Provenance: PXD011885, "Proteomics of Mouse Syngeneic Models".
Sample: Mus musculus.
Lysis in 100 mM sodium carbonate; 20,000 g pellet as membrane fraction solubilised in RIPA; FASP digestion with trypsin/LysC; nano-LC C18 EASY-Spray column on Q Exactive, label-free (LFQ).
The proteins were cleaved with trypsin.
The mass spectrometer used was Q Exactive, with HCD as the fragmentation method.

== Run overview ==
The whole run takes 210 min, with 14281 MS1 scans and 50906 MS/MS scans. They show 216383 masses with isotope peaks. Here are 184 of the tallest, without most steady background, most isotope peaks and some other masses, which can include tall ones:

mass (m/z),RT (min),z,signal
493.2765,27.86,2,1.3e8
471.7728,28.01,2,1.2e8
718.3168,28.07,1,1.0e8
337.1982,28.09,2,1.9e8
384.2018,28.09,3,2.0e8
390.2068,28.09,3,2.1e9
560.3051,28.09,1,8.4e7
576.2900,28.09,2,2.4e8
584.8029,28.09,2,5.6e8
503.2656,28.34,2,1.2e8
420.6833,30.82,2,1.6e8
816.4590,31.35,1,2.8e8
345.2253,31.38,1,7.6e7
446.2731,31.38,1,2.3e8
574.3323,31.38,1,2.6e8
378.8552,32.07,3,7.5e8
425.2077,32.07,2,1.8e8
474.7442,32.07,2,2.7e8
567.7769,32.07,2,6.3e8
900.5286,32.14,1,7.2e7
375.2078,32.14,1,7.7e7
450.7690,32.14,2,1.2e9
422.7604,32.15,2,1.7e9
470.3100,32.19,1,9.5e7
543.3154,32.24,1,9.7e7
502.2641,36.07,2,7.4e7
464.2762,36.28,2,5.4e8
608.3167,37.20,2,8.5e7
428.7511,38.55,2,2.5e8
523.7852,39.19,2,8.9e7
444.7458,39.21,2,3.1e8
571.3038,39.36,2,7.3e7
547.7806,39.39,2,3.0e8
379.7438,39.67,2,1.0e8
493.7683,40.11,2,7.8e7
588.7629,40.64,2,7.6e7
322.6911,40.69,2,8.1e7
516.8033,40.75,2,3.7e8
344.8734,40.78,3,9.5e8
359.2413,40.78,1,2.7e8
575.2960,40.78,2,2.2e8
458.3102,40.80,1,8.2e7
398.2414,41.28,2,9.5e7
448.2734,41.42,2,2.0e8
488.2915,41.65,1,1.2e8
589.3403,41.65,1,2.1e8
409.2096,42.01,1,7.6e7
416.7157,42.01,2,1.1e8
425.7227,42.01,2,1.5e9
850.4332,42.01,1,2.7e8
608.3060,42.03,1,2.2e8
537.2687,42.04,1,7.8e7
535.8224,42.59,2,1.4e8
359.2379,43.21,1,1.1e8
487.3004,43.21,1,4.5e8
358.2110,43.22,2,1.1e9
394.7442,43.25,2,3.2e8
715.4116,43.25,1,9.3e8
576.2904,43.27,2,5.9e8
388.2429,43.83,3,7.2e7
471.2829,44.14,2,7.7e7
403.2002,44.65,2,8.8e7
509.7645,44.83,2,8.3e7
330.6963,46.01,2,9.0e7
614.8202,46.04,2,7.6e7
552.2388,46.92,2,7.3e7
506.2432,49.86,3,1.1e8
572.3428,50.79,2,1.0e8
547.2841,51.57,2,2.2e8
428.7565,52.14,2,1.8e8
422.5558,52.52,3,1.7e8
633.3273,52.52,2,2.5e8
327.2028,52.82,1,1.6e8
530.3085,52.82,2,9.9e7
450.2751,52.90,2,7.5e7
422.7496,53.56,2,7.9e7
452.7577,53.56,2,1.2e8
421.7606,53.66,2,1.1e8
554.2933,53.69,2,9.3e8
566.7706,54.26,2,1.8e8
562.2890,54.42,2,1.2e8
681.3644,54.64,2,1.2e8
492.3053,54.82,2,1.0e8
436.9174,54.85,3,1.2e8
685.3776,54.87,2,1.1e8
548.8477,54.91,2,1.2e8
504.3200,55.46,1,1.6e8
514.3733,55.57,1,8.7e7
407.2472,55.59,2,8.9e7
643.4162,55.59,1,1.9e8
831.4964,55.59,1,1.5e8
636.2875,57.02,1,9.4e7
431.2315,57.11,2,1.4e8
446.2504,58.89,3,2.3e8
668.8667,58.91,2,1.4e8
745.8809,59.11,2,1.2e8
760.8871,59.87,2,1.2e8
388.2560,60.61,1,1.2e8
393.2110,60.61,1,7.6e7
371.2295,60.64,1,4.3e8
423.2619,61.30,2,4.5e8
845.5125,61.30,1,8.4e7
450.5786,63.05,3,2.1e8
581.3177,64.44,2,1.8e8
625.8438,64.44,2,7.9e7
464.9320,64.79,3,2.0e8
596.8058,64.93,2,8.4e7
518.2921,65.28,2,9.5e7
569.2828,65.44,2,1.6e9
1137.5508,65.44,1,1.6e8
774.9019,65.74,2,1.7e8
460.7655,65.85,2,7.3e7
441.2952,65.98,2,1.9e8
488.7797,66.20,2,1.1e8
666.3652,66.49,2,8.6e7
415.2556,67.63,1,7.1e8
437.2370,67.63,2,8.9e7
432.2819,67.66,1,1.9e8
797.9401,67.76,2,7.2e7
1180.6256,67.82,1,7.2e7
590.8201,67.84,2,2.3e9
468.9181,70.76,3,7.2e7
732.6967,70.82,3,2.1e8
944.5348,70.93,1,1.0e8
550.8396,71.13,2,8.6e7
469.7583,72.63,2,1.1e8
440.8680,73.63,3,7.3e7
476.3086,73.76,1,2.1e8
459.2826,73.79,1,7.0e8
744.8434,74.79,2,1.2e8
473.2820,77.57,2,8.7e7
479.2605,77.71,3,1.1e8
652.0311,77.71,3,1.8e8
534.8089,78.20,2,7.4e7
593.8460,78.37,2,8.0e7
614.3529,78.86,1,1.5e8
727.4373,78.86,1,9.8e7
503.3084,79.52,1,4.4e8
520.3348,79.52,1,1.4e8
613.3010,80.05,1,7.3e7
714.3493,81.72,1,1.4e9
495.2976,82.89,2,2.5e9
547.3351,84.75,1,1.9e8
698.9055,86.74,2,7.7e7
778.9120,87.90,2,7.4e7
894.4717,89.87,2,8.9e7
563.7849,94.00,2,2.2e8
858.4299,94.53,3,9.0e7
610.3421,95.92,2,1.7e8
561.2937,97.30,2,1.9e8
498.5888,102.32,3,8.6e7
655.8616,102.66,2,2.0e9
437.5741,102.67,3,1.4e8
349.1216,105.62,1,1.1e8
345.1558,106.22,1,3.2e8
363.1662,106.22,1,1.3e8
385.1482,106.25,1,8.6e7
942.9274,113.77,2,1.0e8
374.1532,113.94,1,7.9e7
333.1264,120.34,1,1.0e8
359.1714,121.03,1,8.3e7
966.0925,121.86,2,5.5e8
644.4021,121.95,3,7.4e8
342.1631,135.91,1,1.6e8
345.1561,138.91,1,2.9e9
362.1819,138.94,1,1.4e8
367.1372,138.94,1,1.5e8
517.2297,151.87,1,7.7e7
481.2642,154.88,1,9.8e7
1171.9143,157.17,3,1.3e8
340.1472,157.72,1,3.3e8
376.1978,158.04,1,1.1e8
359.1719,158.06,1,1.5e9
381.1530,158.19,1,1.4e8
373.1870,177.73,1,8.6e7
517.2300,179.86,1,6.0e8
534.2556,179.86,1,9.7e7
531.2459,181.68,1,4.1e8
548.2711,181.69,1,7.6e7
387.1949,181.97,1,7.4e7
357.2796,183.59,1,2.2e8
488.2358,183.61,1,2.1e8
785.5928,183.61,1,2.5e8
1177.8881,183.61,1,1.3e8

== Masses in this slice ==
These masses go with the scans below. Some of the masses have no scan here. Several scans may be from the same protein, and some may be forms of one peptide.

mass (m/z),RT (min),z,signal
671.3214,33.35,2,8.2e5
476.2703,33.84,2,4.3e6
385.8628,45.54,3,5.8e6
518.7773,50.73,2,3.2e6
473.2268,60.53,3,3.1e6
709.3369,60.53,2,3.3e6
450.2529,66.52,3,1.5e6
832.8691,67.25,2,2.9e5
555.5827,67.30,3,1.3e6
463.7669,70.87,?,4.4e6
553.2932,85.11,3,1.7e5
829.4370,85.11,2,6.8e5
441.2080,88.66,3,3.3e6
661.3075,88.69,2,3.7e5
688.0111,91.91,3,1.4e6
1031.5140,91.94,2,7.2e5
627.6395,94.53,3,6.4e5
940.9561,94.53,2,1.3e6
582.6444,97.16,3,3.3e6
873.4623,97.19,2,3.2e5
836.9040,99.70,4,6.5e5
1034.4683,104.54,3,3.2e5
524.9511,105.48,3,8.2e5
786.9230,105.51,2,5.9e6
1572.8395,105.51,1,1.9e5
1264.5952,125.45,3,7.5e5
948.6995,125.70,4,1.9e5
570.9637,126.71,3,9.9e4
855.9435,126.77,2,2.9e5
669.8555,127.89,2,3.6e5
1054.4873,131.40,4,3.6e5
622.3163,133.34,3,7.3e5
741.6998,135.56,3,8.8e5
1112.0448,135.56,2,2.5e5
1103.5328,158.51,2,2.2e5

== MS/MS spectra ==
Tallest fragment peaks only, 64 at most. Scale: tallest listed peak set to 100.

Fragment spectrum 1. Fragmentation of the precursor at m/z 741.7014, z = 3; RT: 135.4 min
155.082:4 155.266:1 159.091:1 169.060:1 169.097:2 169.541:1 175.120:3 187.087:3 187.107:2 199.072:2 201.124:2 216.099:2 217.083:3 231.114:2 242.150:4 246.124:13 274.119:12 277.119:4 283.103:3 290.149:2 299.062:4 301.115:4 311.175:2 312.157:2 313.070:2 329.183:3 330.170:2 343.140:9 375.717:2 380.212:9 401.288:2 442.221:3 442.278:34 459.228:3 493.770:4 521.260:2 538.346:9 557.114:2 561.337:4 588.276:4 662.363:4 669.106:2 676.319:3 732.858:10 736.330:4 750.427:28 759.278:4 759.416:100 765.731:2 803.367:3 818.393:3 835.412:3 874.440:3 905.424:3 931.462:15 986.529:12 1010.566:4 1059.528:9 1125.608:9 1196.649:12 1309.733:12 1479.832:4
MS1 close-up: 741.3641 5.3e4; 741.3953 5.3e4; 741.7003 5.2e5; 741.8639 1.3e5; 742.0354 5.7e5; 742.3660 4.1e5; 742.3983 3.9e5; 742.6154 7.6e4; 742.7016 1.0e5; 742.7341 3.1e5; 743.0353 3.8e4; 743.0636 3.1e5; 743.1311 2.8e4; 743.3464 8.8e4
Interpreted peaks:
mz,ion
175.12,y1 +R
442.28,y4 +PLG
662.36,y6 +GY
759.42,y7 +P
380.21,y7++
874.44,y8 +D
931.46,y9 +G
1059.53,y10 +Q
216.10,b2 +QS
329.18,b3 +L
736.33,b6 +FEM
835.41,b7 +V
521.26,y10-H2O++
199.07,b2-NH3
311.18,b3-H2O
312.16,b3-NH3
459.23,b4-NH3
588.28,b5-NH3
155.08,PG internal
169.10,VS-H2O internal
187.11,VS internal
201.12,SL internal
217.08,SE internal
242.15,LQ internal
277.12,FE internal
301.12,QGD internal
330.17,SEL internal
Best hit: QSLFEMVSELQGDPGYPLGR 0.99

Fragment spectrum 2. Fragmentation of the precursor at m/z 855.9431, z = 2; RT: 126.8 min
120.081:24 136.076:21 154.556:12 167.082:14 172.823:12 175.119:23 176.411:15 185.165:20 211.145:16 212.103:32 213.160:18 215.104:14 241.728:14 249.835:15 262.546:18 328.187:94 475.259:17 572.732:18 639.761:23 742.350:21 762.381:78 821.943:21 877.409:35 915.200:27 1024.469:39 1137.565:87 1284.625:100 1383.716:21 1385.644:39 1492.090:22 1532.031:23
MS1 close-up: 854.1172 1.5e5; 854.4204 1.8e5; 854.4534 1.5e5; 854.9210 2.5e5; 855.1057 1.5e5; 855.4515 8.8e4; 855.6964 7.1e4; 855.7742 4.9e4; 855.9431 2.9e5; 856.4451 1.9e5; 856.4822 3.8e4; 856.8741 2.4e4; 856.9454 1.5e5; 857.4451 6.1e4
Interpreted peaks:
mz,ion
175.12,y1 +R
762.38,y7
877.41,y8 +D
1024.47,y9 +F
1137.57,y10 +L
1284.63,y11 +F
1383.72,y12 +V
215.10,b2 +VD
328.19,b3 +L
185.17,LV-CO internal
213.16,LV internal
475.26,DLVF internal
120.08,imm(F)
Best hit: VDLVFLFDGSQSLDR 0.99

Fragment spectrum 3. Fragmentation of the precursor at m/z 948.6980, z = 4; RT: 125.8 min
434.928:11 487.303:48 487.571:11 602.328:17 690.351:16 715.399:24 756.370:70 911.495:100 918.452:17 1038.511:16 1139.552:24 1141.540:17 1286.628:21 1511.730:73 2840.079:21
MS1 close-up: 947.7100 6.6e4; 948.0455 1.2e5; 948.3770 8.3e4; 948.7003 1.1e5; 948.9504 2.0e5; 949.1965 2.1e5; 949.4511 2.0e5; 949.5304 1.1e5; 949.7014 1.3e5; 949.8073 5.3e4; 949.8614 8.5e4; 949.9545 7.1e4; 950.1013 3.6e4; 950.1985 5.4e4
Interpreted peaks:
mz,ion
487.30,y5
602.33,y6 +D
715.40,y7 +L
1038.51,y9 +C(cam)Y
1139.55,y10 +T
1286.63,y11 +F
1511.73,y14 +PGA
756.37,y14++
690.35,b6
918.45,b8 +EV
Best hit: IYEGQVEVNGGEYNVESIDGQPGAFTC(cam)YLDAGLAR 0.90

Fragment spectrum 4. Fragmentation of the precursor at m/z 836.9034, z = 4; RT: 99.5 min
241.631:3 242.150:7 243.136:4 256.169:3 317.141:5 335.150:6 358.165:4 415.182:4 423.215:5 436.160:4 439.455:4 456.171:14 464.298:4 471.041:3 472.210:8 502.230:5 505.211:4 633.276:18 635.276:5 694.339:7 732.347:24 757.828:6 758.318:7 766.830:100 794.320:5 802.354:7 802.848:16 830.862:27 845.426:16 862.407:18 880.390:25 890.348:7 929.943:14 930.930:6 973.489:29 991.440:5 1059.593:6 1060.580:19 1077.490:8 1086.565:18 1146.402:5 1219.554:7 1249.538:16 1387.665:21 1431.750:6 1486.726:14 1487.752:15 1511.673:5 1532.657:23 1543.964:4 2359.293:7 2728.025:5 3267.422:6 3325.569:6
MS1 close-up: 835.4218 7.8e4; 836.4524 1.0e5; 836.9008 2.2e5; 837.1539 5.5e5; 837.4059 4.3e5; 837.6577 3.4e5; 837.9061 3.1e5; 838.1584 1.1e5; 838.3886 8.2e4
Interpreted peaks:
mz,ion
335.15,y2 +C(cam)R
472.21,y3 +H
635.28,y4 +Y
862.41,y7 +GGL
1077.49,y9 +NT
1249.54,y11 +GD
1532.66,y14 +PGE
766.83,y14++
802.35,y15++ +A
830.86,y16++ +G
880.39,y17++ +V
929.94,y18++ +V
505.21,b4
633.28,b5 +Q
317.14,b5++
732.35,b6 +V
845.43,b7 +L
423.22,b7++
973.49,b8 +Q
1086.57,b9 +I
1387.67,b12 +EDG
694.34,b12++
1486.73,b13 +V
757.83,y14-H2O++
758.32,y14-NH3++
358.17,b6-NH3++
242.15,LQ internal
243.14,IE internal
415.18,IEDG internal
456.17,PGEGD internal
Best hit: HFGYQVLQIEDGVVVGAPGEGDNTGGLYHC(cam)R 0.99

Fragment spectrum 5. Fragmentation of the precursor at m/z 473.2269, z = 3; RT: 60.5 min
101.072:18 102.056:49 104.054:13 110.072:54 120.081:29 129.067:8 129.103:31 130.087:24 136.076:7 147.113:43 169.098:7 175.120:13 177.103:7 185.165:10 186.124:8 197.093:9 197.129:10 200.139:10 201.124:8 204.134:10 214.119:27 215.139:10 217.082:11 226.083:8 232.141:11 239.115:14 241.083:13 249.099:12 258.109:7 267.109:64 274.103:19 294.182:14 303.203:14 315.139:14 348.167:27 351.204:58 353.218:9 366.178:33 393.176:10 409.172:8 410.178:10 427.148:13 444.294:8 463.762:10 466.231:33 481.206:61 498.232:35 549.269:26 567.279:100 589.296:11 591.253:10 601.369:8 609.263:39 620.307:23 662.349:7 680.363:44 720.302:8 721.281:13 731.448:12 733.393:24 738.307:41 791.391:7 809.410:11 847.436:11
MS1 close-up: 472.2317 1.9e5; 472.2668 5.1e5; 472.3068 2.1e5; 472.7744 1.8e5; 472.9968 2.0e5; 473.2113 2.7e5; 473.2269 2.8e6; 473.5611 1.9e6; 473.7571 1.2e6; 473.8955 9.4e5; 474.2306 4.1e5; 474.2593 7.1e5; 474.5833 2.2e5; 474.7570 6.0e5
Interpreted peaks:
mz,ion
147.11,y1 +K
294.18,y2 +F
351.20,y3 +G
466.23,y4 +D
567.28,y5 +T
680.36,y6 +L
809.41,y7 +E
267.11,b2 +HE
366.18,b3 +V
481.21,b4 +D
609.26,b5 +Q
738.31,b6 +E
129.10,y1-H2O
130.09,y1-NH3
549.27,y5-H2O
662.35,y6-H2O
791.39,y7-H2O
249.10,b2-H2O
348.17,b3-H2O
591.25,b5-H2O
720.30,b6-H2O
721.28,b6-NH3
239.12,a2
197.13,LT-H2O internal
215.14,LT internal
217.08,TD internal
258.11,QE internal
274.10,TDG internal
101.07,imm(Q)
102.06,imm(E)
110.07,imm(H)
120.08,imm(F)
Best hit: HEVDQELTDGFK 0.99
Likely co-fragmented peptide: VNLAMDVGK, charge 2, m/z 473.76; its peaks: y2 204.13, b2 214.12, y3 303.20, y6 620.31, y7 733.39, y8 847.44

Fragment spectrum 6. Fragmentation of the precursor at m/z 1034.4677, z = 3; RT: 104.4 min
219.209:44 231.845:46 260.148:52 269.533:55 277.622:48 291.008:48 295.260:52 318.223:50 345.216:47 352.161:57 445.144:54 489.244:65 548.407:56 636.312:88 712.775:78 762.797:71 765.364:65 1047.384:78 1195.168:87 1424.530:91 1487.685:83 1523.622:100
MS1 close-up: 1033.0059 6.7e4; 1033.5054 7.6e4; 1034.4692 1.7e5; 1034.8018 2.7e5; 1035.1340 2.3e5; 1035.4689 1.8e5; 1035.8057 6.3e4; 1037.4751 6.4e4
Interpreted peaks:
mz,ion
489.24,y4
636.31,y5 +F
1047.38,b9
1424.53,b12 +VYD
712.78,b12++
1523.62,b13 +V
Best hit: AHVYC(cam)EGDDVYDVMLNQTNLQFNNNK 0.60

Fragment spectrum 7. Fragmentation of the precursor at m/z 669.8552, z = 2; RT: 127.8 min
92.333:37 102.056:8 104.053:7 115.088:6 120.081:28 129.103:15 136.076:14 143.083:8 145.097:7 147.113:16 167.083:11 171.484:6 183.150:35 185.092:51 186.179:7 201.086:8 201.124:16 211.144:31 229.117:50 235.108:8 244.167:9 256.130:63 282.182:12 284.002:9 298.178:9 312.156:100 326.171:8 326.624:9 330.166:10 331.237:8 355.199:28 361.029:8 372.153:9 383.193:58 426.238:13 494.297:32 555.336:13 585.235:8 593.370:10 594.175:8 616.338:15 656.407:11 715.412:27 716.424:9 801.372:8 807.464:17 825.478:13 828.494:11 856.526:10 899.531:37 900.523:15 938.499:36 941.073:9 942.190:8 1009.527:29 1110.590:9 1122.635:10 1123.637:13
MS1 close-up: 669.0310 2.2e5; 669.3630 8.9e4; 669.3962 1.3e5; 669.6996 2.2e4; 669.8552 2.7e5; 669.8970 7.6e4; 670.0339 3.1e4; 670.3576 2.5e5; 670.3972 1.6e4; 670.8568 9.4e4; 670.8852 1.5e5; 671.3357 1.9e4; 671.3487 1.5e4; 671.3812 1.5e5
Interpreted peaks:
mz,ion
147.11,y1 +K
938.50,y8
1009.53,y9 +A
1110.59,y10 +T
229.12,b2 +VE
330.17,b3 +T
383.19,b7++
129.10,y1-H2O
312.16,b3-H2O
201.12,a2
102.06,imm(E)
Best hit: VETAHVQVDVNK 0.35

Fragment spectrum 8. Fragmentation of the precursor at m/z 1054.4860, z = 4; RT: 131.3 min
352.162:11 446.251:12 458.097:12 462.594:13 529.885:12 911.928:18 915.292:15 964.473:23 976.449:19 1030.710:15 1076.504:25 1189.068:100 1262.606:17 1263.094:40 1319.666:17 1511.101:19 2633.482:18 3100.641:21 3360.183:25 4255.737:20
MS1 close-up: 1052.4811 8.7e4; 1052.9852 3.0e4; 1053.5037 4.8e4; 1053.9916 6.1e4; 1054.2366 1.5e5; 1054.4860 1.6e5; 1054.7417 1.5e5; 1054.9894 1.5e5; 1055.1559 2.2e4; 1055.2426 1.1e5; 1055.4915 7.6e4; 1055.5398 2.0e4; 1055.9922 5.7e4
Interpreted peaks:
mz,ion
911.93,y15++
976.45,y16++ +E
1076.50,y18++ +SL
1189.07,y20++ +PQ
1262.61,y21++ +F
Best hit: TC(cam)DQNTYLSGLC(cam)YLFPQSLEGPMLQNRPAYQEC(cam)MK at M+2 0.55

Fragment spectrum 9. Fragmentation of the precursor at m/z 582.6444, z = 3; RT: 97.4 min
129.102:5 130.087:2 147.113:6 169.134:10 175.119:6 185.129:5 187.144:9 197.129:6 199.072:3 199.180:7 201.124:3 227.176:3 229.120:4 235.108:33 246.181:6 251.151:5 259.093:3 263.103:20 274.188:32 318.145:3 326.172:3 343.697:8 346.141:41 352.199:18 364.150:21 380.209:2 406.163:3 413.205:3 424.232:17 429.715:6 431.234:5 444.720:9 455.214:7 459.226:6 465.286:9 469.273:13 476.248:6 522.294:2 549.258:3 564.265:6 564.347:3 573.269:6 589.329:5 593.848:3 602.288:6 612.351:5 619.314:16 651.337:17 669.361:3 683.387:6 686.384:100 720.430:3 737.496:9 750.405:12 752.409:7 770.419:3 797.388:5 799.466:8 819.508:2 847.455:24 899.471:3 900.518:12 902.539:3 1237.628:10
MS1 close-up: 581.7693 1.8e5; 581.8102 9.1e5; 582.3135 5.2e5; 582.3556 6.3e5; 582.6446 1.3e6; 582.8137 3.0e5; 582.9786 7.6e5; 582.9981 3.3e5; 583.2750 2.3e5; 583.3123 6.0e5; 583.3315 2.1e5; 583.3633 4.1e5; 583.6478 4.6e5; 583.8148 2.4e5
Interpreted peaks:
mz,ion
147.11,y1 +K
246.18,y2 +V
197.13,y3++ +F
522.29,y4 +E
651.34,y5 +E
326.17,y5++
750.41,y6 +V
847.46,y7 +P
424.23,y7++
352.20,b3 +TLH
465.29,b4 +I
612.35,b5 +F
683.39,b6 +A
770.42,b7 +S
899.47,b8 +E
129.10,y1-H2O
130.09,y1-NH3
752.41,b7-H2O
187.14,a2
406.16,EEF internal
413.21,SEPV internal
455.21,EPVE internal
Best hit: TLHIFASEPVEEFVK 0.99
Likely co-fragmented peptide: DFTLPISDVR, charge 2, m/z 581.81; its peaks: y1 175.12, b2 263.10, y2 274.19, b3 364.15, y4 476.25, y5 589.33, y6 686.38, y7 799.47, y8 900.52

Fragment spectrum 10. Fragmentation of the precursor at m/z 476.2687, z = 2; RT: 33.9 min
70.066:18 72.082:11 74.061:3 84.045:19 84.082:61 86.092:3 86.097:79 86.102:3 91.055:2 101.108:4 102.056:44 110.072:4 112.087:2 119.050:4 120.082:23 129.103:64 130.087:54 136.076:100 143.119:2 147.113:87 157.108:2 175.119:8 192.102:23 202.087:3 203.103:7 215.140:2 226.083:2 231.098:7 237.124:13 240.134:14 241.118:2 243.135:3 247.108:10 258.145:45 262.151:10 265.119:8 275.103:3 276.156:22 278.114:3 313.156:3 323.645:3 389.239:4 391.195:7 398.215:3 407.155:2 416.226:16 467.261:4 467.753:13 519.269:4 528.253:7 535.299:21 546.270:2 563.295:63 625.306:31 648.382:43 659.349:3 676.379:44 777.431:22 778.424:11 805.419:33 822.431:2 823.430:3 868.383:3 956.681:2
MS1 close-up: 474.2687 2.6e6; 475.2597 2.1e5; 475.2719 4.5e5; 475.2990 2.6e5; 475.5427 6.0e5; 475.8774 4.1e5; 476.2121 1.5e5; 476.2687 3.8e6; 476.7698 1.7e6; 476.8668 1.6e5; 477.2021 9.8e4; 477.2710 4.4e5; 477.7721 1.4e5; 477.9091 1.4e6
Interpreted peaks:
mz,ion
147.11,y1 +K
276.16,y2 +E
389.24,y3 +L
398.22,y7++
416.23,b4
563.30,b5 +F
676.38,b6 +L
805.42,b7 +E
129.10,y1-H2O
130.09,y1-NH3
258.15,y2-H2O
546.27,b5-NH3
659.35,b6-NH3
535.30,a5
648.38,a6
777.43,a7
467.26,prec-H2O++
467.75,prec-NH3++
203.10,TT internal
215.14,LE-CO internal
243.14,LE internal
74.06,imm(T)
84.05,imm(E-H2O)
84.08,imm(K-NH3)
86.10,imm(L/I)
101.11,imm(K)
102.06,imm(E)
112.09,imm(R-NH3)
120.08,imm(F)
Best hit: RGTTFLEK 0.99

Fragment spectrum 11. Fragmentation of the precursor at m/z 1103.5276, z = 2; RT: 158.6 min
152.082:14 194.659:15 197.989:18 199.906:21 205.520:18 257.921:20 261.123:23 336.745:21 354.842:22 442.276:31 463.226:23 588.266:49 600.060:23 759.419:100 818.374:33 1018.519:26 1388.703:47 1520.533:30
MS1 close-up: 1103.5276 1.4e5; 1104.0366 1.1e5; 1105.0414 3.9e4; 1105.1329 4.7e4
Compared with scan 1, the neutral mass is about 17.04 Da lighter. Recurring here: that scan's y4 and y7. Moved by the same mass: scan 1's b7 to 818.37.
Interpreted peaks:
mz,ion
442.28,y4
759.42,y7 +PGY
1388.70,y13
588.27,b5
818.37,b7 +MV
261.12,YP internal
Best hit: (pyro)-QSLFEMVSELQGDPGYPLGR 0.60

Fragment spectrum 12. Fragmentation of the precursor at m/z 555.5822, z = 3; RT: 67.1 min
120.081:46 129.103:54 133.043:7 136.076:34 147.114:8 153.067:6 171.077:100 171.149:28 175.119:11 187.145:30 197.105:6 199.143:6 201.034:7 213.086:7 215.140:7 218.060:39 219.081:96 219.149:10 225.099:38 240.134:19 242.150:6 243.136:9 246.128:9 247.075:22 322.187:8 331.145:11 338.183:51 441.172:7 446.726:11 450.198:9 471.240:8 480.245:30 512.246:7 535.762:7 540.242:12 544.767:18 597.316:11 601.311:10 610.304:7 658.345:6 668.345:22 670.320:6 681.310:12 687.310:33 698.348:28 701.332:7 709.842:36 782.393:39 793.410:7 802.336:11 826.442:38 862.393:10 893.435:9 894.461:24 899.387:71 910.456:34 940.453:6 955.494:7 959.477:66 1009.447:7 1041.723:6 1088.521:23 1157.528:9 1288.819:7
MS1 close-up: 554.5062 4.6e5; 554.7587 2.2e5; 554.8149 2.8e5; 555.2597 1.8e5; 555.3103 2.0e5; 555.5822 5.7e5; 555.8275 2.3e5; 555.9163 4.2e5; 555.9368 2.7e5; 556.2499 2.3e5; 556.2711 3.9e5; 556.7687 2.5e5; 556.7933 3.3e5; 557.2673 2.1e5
Interpreted peaks:
mz,ion
959.48,y8
480.25,y8++
1088.52,y9 +E
544.77,y9++
601.31,y10++ +L
681.31,y11++ +C(cam)
709.84,y12++ +G
247.08,b2 +DM
471.24,y8-H2O++
535.76,y9-H2O++
701.33,y12-NH3++
219.08,a2
331.15,GC(cam)L internal
698.35,PLRESD internal
133.04,imm(C(cam))
Best hit: DMGC(cam)LEPLRESDKD 0.90

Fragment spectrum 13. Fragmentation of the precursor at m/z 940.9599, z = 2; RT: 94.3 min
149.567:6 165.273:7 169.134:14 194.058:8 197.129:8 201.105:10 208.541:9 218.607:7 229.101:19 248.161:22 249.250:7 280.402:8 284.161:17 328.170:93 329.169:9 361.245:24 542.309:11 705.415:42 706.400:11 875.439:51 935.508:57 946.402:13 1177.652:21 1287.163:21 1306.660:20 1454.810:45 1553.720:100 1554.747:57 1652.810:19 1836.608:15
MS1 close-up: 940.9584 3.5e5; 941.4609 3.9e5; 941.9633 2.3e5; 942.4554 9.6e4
Interpreted peaks:
mz,ion
248.16,y2 +TK
361.25,y3 +L
705.42,y7
935.51,y9 +TE
1652.81,y15
875.44,y16++ +P
229.10,b2 +MP
328.17,b3 +V
946.40,b8
201.11,a2
169.13,PV-CO internal
197.13,PV internal
284.16,PVS internal
Best hit: MPVSC(cam)EELTEGSSLLTK 0.99

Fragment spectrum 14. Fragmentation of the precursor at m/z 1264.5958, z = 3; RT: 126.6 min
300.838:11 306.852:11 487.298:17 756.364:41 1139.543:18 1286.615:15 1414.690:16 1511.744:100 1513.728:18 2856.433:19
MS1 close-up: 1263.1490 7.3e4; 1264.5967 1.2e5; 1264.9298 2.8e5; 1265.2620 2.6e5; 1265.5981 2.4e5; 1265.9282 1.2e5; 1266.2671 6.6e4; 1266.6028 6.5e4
The same neutral mass as scan 3, at another charge. Shared peaks include scan 3's y5, y10, y11, y14 and y14++.
Interpreted peaks:
mz,ion
487.30,y5
1139.54,y10
1286.62,y11 +F
1414.69,y13 +GA
1511.74,y14 +P
756.36,y14++
Best hit: IYEGQVEVNGGEYNVESIDGQPGAFTC(cam)YLDAGLAR 0.60

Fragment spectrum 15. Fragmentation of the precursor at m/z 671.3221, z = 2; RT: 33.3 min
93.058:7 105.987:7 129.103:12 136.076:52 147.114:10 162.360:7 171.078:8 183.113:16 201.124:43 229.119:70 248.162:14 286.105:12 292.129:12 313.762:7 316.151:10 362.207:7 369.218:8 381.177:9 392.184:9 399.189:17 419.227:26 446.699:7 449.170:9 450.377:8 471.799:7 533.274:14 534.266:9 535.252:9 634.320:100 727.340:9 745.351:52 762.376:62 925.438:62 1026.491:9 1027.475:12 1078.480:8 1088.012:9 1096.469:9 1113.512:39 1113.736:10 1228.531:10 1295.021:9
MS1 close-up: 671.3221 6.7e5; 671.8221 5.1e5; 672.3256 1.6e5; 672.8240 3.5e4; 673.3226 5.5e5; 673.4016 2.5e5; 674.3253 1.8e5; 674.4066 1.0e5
Interpreted peaks:
mz,ion
147.11,y1 +K
248.16,y2 +T
362.21,y3 +N
419.23,y4 +G
533.27,y5 +N
634.32,y6 +T
762.38,y7 +Q
925.44,y8 +Y
1026.49,y9 +T
1113.51,y10 +S
1228.53,y11 +D
229.12,b2 +LD
316.15,b3 +S
129.10,y1-H2O
745.35,y7-NH3
399.19,b4-H2O
201.12,a2
292.13,YQ internal
136.08,imm(Y)
Best hit: LDSTYQTNGNTK 0.99

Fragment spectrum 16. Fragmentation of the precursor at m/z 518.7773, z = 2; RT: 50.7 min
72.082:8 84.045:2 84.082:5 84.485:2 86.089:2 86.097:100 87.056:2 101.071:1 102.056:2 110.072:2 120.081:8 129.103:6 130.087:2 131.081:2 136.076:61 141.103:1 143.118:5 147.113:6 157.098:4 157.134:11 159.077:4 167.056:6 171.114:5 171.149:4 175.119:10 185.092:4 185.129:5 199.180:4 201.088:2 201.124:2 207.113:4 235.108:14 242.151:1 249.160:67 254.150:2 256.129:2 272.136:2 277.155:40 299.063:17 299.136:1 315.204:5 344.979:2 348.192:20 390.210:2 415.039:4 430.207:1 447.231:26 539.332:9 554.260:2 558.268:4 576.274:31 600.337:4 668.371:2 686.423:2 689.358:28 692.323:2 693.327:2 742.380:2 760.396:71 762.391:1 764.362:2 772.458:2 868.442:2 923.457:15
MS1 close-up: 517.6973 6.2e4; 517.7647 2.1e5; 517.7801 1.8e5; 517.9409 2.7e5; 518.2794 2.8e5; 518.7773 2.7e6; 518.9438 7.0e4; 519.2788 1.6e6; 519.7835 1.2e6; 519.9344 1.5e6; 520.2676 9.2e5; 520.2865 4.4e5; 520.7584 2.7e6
Interpreted peaks:
mz,ion
175.12,y1 +R
390.21,y3 +TN
447.23,y4 +G
576.27,y5 +E
689.36,y6 +I
760.40,y7 +A
923.46,y8 +Y
277.16,b2 +IY
348.19,b3 +A
272.14,y2-NH3
430.21,y4-NH3
558.27,y5-H2O
742.38,y7-H2O
249.16,a2
131.08,GT-CO internal
157.13,AI-CO internal
159.08,GT internal
185.13,AI internal
207.11,YA-CO internal
235.11,YA internal
84.05,imm(E-H2O)
86.10,imm(L/I)
87.06,imm(N)
102.06,imm(E)
136.08,imm(Y)
Best hit: IYAIEGTNR 0.99

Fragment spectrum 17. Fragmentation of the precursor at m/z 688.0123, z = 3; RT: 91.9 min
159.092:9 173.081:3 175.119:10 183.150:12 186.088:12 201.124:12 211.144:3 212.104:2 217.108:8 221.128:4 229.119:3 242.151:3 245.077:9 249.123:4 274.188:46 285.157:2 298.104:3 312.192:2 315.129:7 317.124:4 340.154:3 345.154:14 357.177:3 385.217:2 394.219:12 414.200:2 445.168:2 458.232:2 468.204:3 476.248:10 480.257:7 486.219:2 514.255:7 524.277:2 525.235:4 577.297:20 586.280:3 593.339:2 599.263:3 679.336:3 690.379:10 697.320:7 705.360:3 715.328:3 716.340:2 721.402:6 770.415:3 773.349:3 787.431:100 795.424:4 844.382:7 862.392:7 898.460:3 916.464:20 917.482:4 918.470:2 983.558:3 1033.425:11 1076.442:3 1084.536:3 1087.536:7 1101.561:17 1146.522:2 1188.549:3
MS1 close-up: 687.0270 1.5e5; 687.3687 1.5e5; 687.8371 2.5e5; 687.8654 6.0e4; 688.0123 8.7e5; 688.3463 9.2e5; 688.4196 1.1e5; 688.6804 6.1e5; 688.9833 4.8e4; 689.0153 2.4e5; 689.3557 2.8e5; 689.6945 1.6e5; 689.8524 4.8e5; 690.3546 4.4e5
Interpreted peaks:
mz,ion
175.12,y1 +R
274.19,y2 +V
476.25,y4 +SD
577.30,y5 +T
690.38,y6 +L
787.43,y7 +P
394.22,y7++
1101.56,y10 +GQE
245.08,b2 +ED
486.22,b4 +LQ
715.33,b7 +GAT
862.39,b8 +F
458.23,y4-H2O
385.22,y7-H2O++
898.46,y8-H2O
514.26,y9-NH3++
1084.54,y10-NH3
340.15,b3-H2O
468.20,b4-H2O
525.24,b5-H2O
697.32,b7-H2O
844.38,b8-H2O
183.15,PL-CO internal
186.09,QG internal
201.12,DL-CO internal
211.14,PL internal
221.13,TF-CO internal
229.12,DL internal
242.15,LQ internal
249.12,TF internal
285.16,VGQ internal
312.19,PLT internal
315.13,GQE internal
357.18,DLQ internal
414.20,DLQG internal
Best hit: EDLQGATFVGQEPLTSDVR 0.99

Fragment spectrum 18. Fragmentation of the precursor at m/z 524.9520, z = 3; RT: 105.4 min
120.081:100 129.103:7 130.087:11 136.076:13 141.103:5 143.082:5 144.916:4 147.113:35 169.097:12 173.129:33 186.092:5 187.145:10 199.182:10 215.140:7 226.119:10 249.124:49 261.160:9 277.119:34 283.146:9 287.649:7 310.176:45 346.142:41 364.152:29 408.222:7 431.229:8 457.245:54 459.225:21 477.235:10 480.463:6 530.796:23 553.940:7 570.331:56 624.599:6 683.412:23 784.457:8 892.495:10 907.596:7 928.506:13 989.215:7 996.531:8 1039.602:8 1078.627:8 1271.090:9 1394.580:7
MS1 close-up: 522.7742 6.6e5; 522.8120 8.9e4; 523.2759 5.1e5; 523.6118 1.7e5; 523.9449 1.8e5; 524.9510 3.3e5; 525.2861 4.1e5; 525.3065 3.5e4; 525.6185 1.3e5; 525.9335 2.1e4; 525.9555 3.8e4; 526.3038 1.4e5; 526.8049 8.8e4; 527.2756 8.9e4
Interpreted peaks:
mz,ion
147.11,y1 +K
310.18,y2 +Y
457.25,y3 +F
570.33,y4 +I
683.41,y5 +L
784.46,y6 +T
928.51,y8 +GS
277.12,b2 +FE
364.15,b3 +S
477.24,b4 +L
129.10,y1-H2O
130.09,y1-NH3
346.14,b3-H2O
459.23,b4-H2O
249.12,a2
141.10,PA-CO internal
169.10,PA internal
187.15,TL-CO internal
215.14,TL internal
226.12,PAG internal
261.16,IF internal
120.08,imm(F)
136.08,imm(Y)
Best hit: FESLPAGSTLIFYK 0.99

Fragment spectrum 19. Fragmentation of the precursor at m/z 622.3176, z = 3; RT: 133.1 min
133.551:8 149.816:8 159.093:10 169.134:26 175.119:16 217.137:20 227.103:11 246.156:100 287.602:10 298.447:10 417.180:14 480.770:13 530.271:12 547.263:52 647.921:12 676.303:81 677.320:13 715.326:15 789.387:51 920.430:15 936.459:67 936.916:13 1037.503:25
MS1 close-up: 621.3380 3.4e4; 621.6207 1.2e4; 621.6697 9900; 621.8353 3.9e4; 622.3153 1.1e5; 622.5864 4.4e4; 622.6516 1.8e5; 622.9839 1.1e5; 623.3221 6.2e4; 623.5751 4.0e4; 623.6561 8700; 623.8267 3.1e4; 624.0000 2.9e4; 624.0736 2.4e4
Interpreted peaks:
mz,ion
175.12,y1 +R
246.16,y2 +A
547.26,y4 +WD
676.30,y5 +E
789.39,y6 +L
936.46,y7 +F
1037.50,y8 +T
417.18,b4
530.27,b5 +L
217.14,a2
159.09,imm(W)
Best hit: LMGDLGQLTFLEWDAR 0.99

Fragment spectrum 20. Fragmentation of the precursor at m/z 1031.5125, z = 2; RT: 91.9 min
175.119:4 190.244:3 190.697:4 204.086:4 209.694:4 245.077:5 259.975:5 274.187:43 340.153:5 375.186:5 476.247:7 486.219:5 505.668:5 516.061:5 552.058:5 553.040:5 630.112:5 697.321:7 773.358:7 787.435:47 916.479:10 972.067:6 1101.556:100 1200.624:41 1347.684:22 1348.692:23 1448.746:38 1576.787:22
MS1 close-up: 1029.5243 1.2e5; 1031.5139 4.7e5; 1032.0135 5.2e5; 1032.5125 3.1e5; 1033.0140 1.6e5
Same neutral mass as scan 17, at another charge and at about the same time. The peaks in common include that scan's b2, b4, y1, y2, y4, y7 and y10.
Interpreted peaks:
mz,ion
175.12,y1 +R
274.19,y2 +V
476.25,y4 +SD
787.44,y7 +PLT
916.48,y8 +E
1101.56,y10 +GQ
1200.62,y11 +V
1347.68,y12 +F
1448.75,y13 +T
1576.79,y15 +GA
245.08,b2 +ED
486.22,b4 +LQ
340.15,b3-H2O
697.32,b7-H2O
1348.69,y12 13C
Best hit: EDLQGATFVGQEPLTSDVR 0.99

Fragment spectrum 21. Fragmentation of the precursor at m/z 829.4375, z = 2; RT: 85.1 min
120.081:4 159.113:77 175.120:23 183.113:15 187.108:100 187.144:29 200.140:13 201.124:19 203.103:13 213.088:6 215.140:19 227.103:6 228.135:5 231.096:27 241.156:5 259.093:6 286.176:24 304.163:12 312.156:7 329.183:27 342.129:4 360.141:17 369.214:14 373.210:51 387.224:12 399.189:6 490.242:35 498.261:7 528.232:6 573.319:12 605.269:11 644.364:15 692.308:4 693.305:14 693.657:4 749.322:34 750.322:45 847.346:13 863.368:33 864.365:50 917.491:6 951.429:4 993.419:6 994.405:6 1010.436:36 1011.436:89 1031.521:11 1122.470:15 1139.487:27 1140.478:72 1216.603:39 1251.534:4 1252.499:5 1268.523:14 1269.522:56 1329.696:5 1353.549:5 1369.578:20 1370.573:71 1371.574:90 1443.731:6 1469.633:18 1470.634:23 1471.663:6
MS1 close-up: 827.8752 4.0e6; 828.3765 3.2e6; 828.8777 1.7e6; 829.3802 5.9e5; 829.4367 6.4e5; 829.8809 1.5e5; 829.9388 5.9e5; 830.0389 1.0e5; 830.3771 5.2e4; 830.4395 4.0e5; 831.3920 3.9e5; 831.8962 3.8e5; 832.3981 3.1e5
Interpreted peaks:
mz,ion
373.21,y3 +PEK
644.36,y6 +ASL
1031.52,y9 +NC(cam)I
1216.60,y11 +GQ
1329.70,y12 +L
1443.73,y13 +N
215.14,b2 +TL
329.18,b3 +N
312.16,b3-NH3
187.14,a2
Best hit: TLNLGQNC(cam)IASLPEK 0.99
Likely co-fragmented peptide: SVVTEEFNGSDWER, charge 2, m/z 827.88; its peaks: y1 175.12, b2 187.11, b3 286.18, y2 304.16, b4 387.22, y3 490.24, y4 605.27, y6 749.32, y7 863.37, y8 1010.44, y9 1139.49, y10 1268.52, y11 1369.58

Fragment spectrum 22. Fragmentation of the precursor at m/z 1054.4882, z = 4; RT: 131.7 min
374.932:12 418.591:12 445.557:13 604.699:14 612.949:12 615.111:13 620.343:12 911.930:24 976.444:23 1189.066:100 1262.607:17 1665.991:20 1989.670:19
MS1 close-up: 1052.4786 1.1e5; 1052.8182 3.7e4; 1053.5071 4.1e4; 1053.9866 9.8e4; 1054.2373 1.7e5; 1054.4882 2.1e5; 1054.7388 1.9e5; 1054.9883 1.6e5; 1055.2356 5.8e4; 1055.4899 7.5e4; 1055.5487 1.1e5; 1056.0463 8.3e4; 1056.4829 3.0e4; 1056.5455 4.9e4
Interpreted peaks:
mz,ion
911.93,y15++
976.44,y16++ +E
1189.07,y20++
1262.61,y21++ +F
Best hit: TC(cam)DQNTYLSGLC(cam)YLFPQSLEGPMLQNRPAYQEC(cam)MK at M+2 0.55

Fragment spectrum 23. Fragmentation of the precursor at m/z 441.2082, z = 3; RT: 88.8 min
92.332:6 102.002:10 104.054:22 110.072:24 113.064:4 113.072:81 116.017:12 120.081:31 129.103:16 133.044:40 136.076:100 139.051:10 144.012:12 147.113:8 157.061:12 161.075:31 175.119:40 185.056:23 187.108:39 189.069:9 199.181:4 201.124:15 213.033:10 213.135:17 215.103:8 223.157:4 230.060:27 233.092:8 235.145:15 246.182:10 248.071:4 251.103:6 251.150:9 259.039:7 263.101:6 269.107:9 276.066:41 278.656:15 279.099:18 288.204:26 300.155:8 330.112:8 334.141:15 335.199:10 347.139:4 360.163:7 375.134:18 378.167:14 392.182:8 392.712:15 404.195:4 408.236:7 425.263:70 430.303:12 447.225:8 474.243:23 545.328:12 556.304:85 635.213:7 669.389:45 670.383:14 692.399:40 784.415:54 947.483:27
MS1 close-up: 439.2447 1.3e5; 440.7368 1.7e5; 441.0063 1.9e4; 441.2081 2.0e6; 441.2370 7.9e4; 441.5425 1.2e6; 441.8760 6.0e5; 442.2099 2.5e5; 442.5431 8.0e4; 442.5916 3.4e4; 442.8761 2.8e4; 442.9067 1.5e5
Interpreted peaks:
mz,ion
175.12,y1 +R
288.20,y2 +L
425.26,y3 +H
213.14,y3++
556.30,y4 +M
278.66,y4++
669.39,y5 +I
335.20,y5++
784.42,y6 +D
392.71,y6++
947.48,y7 +Y
474.24,y7++
276.07,b2 +C(cam)D
375.13,b3 +V
408.24,y3-NH3
635.21,b5-H2O
133.04,a1
248.07,a2
347.14,a3
187.11,DV-CO internal
215.10,DV internal
223.16,HL-CO internal
251.10,YD-CO internal
251.15,HL internal
269.11,MH internal
279.10,YD internal
360.16,DIM internal
378.17,DVY internal
392.18,YDI internal
104.05,imm(M)
110.07,imm(H)
136.08,imm(Y)
Best hit: C(cam)DVYDIMHLR 0.99

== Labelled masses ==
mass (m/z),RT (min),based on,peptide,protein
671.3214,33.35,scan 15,LDSTYQTNGNTK,Tor1aip1
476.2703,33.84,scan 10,RGTTFLEK,Tor1aip1
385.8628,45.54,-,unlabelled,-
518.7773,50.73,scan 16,IYAIEGTNR,Itgal
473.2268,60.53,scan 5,HEVDQELTDGFK,Tor1aip1
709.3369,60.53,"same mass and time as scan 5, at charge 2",HEVDQELTDGFK,Tor1aip1
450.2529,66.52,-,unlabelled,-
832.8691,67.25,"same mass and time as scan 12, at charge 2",DMGC(cam)LEPLRESDKD,Itgal
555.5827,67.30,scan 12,DMGC(cam)LEPLRESDKD,Itgal
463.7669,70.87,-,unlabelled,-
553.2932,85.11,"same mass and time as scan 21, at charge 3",TLNLGQNC(cam)IASLPEK,Lrrc8d
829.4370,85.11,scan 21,TLNLGQNC(cam)IASLPEK,Lrrc8d
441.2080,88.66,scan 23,C(cam)DVYDIMHLR,Ndufa9
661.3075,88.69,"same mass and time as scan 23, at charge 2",C(cam)DVYDIMHLR,Ndufa9
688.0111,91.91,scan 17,EDLQGATFVGQEPLTSDVR,Itgal
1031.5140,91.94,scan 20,EDLQGATFVGQEPLTSDVR,Itgal
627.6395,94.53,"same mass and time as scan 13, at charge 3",MPVSC(cam)EELTEGSSLLTK,Itgal
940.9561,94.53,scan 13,MPVSC(cam)EELTEGSSLLTK,Itgal
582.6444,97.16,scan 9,TLHIFASEPVEEFVK,Itgal
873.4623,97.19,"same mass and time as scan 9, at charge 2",TLHIFASEPVEEFVK,Itgal
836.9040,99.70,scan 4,HFGYQVLQIEDGVVVGAPGEGDNTGGLYHC(cam)R,Itgal
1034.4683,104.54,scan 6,AHVYC(cam)EGDDVYDVMLNQTNLQFNNNK (uncertain),"Parp2, if the peptide is right"
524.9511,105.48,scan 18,FESLPAGSTLIFYK,Tor1aip1 (or a close relative)
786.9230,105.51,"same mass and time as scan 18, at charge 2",FESLPAGSTLIFYK,Tor1aip1 (or a close relative)
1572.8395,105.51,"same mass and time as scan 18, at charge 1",FESLPAGSTLIFYK,Tor1aip1 (or a close relative)
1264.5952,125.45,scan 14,IYEGQVEVNGGEYNVESIDGQPGAFTC(cam)YLDAGLAR (uncertain),"Rpl5, if the peptide is right"
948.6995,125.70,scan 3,IYEGQVEVNGGEYNVESIDGQPGAFTC(cam)YLDAGLAR,Rpl5
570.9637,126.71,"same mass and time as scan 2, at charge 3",VDLVFLFDGSQSLDR,Itgal
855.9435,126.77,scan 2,VDLVFLFDGSQSLDR,Itgal
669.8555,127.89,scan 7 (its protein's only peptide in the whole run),VETAHVQVDVNK (only a guess),"Psg19, if the peptide is right (rests on one peptide)"
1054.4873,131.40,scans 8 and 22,TC(cam)DQNTYLSGLC(cam)YLFPQSLEGPMLQNRPAYQEC(cam)MK at M+2 (uncertain),"Itgal, if the peptide is right"
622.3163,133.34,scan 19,LMGDLGQLTFLEWDAR,Ndufa9
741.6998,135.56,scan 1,QSLFEMVSELQGDPGYPLGR,Itgal
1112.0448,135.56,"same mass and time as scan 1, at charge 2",QSLFEMVSELQGDPGYPLGR,Itgal
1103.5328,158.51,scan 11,(pyro)-QSLFEMVSELQGDPGYPLGR (uncertain),"Itgal, if the peptide is right"

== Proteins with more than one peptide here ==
- Scans 1, 2, 4, 9, 12, 13, 16, 17 and 20: 8 peptides of Integrin alpha-L (Itgal, P24063). These scans cover residues 41-71, 152-166, 296-310, 329-337, 380-398, 499-518, 837-853 and 1149-1162 of its 1162 residues. Scans 8, 11 and 22 may belong here too.
- Scans 5, 10, 15 and 18: 4 peptides of Torsin-1A-interacting protein 1 (Tor1aip1, Q921T2). These scans cover residues 204-215, 401-408, 471-482 and 493-506 of its 595 residues. 1 of the peptides could also come from a close relative.
- Scans 19 and 23: 2 peptides of NADH dehydrogenase [ubiquinone] 1 alpha subcomplex subunit 9, mitochondrial (Ndufa9, Q9DC69). These scans cover residues 86-111 of its 377 residues.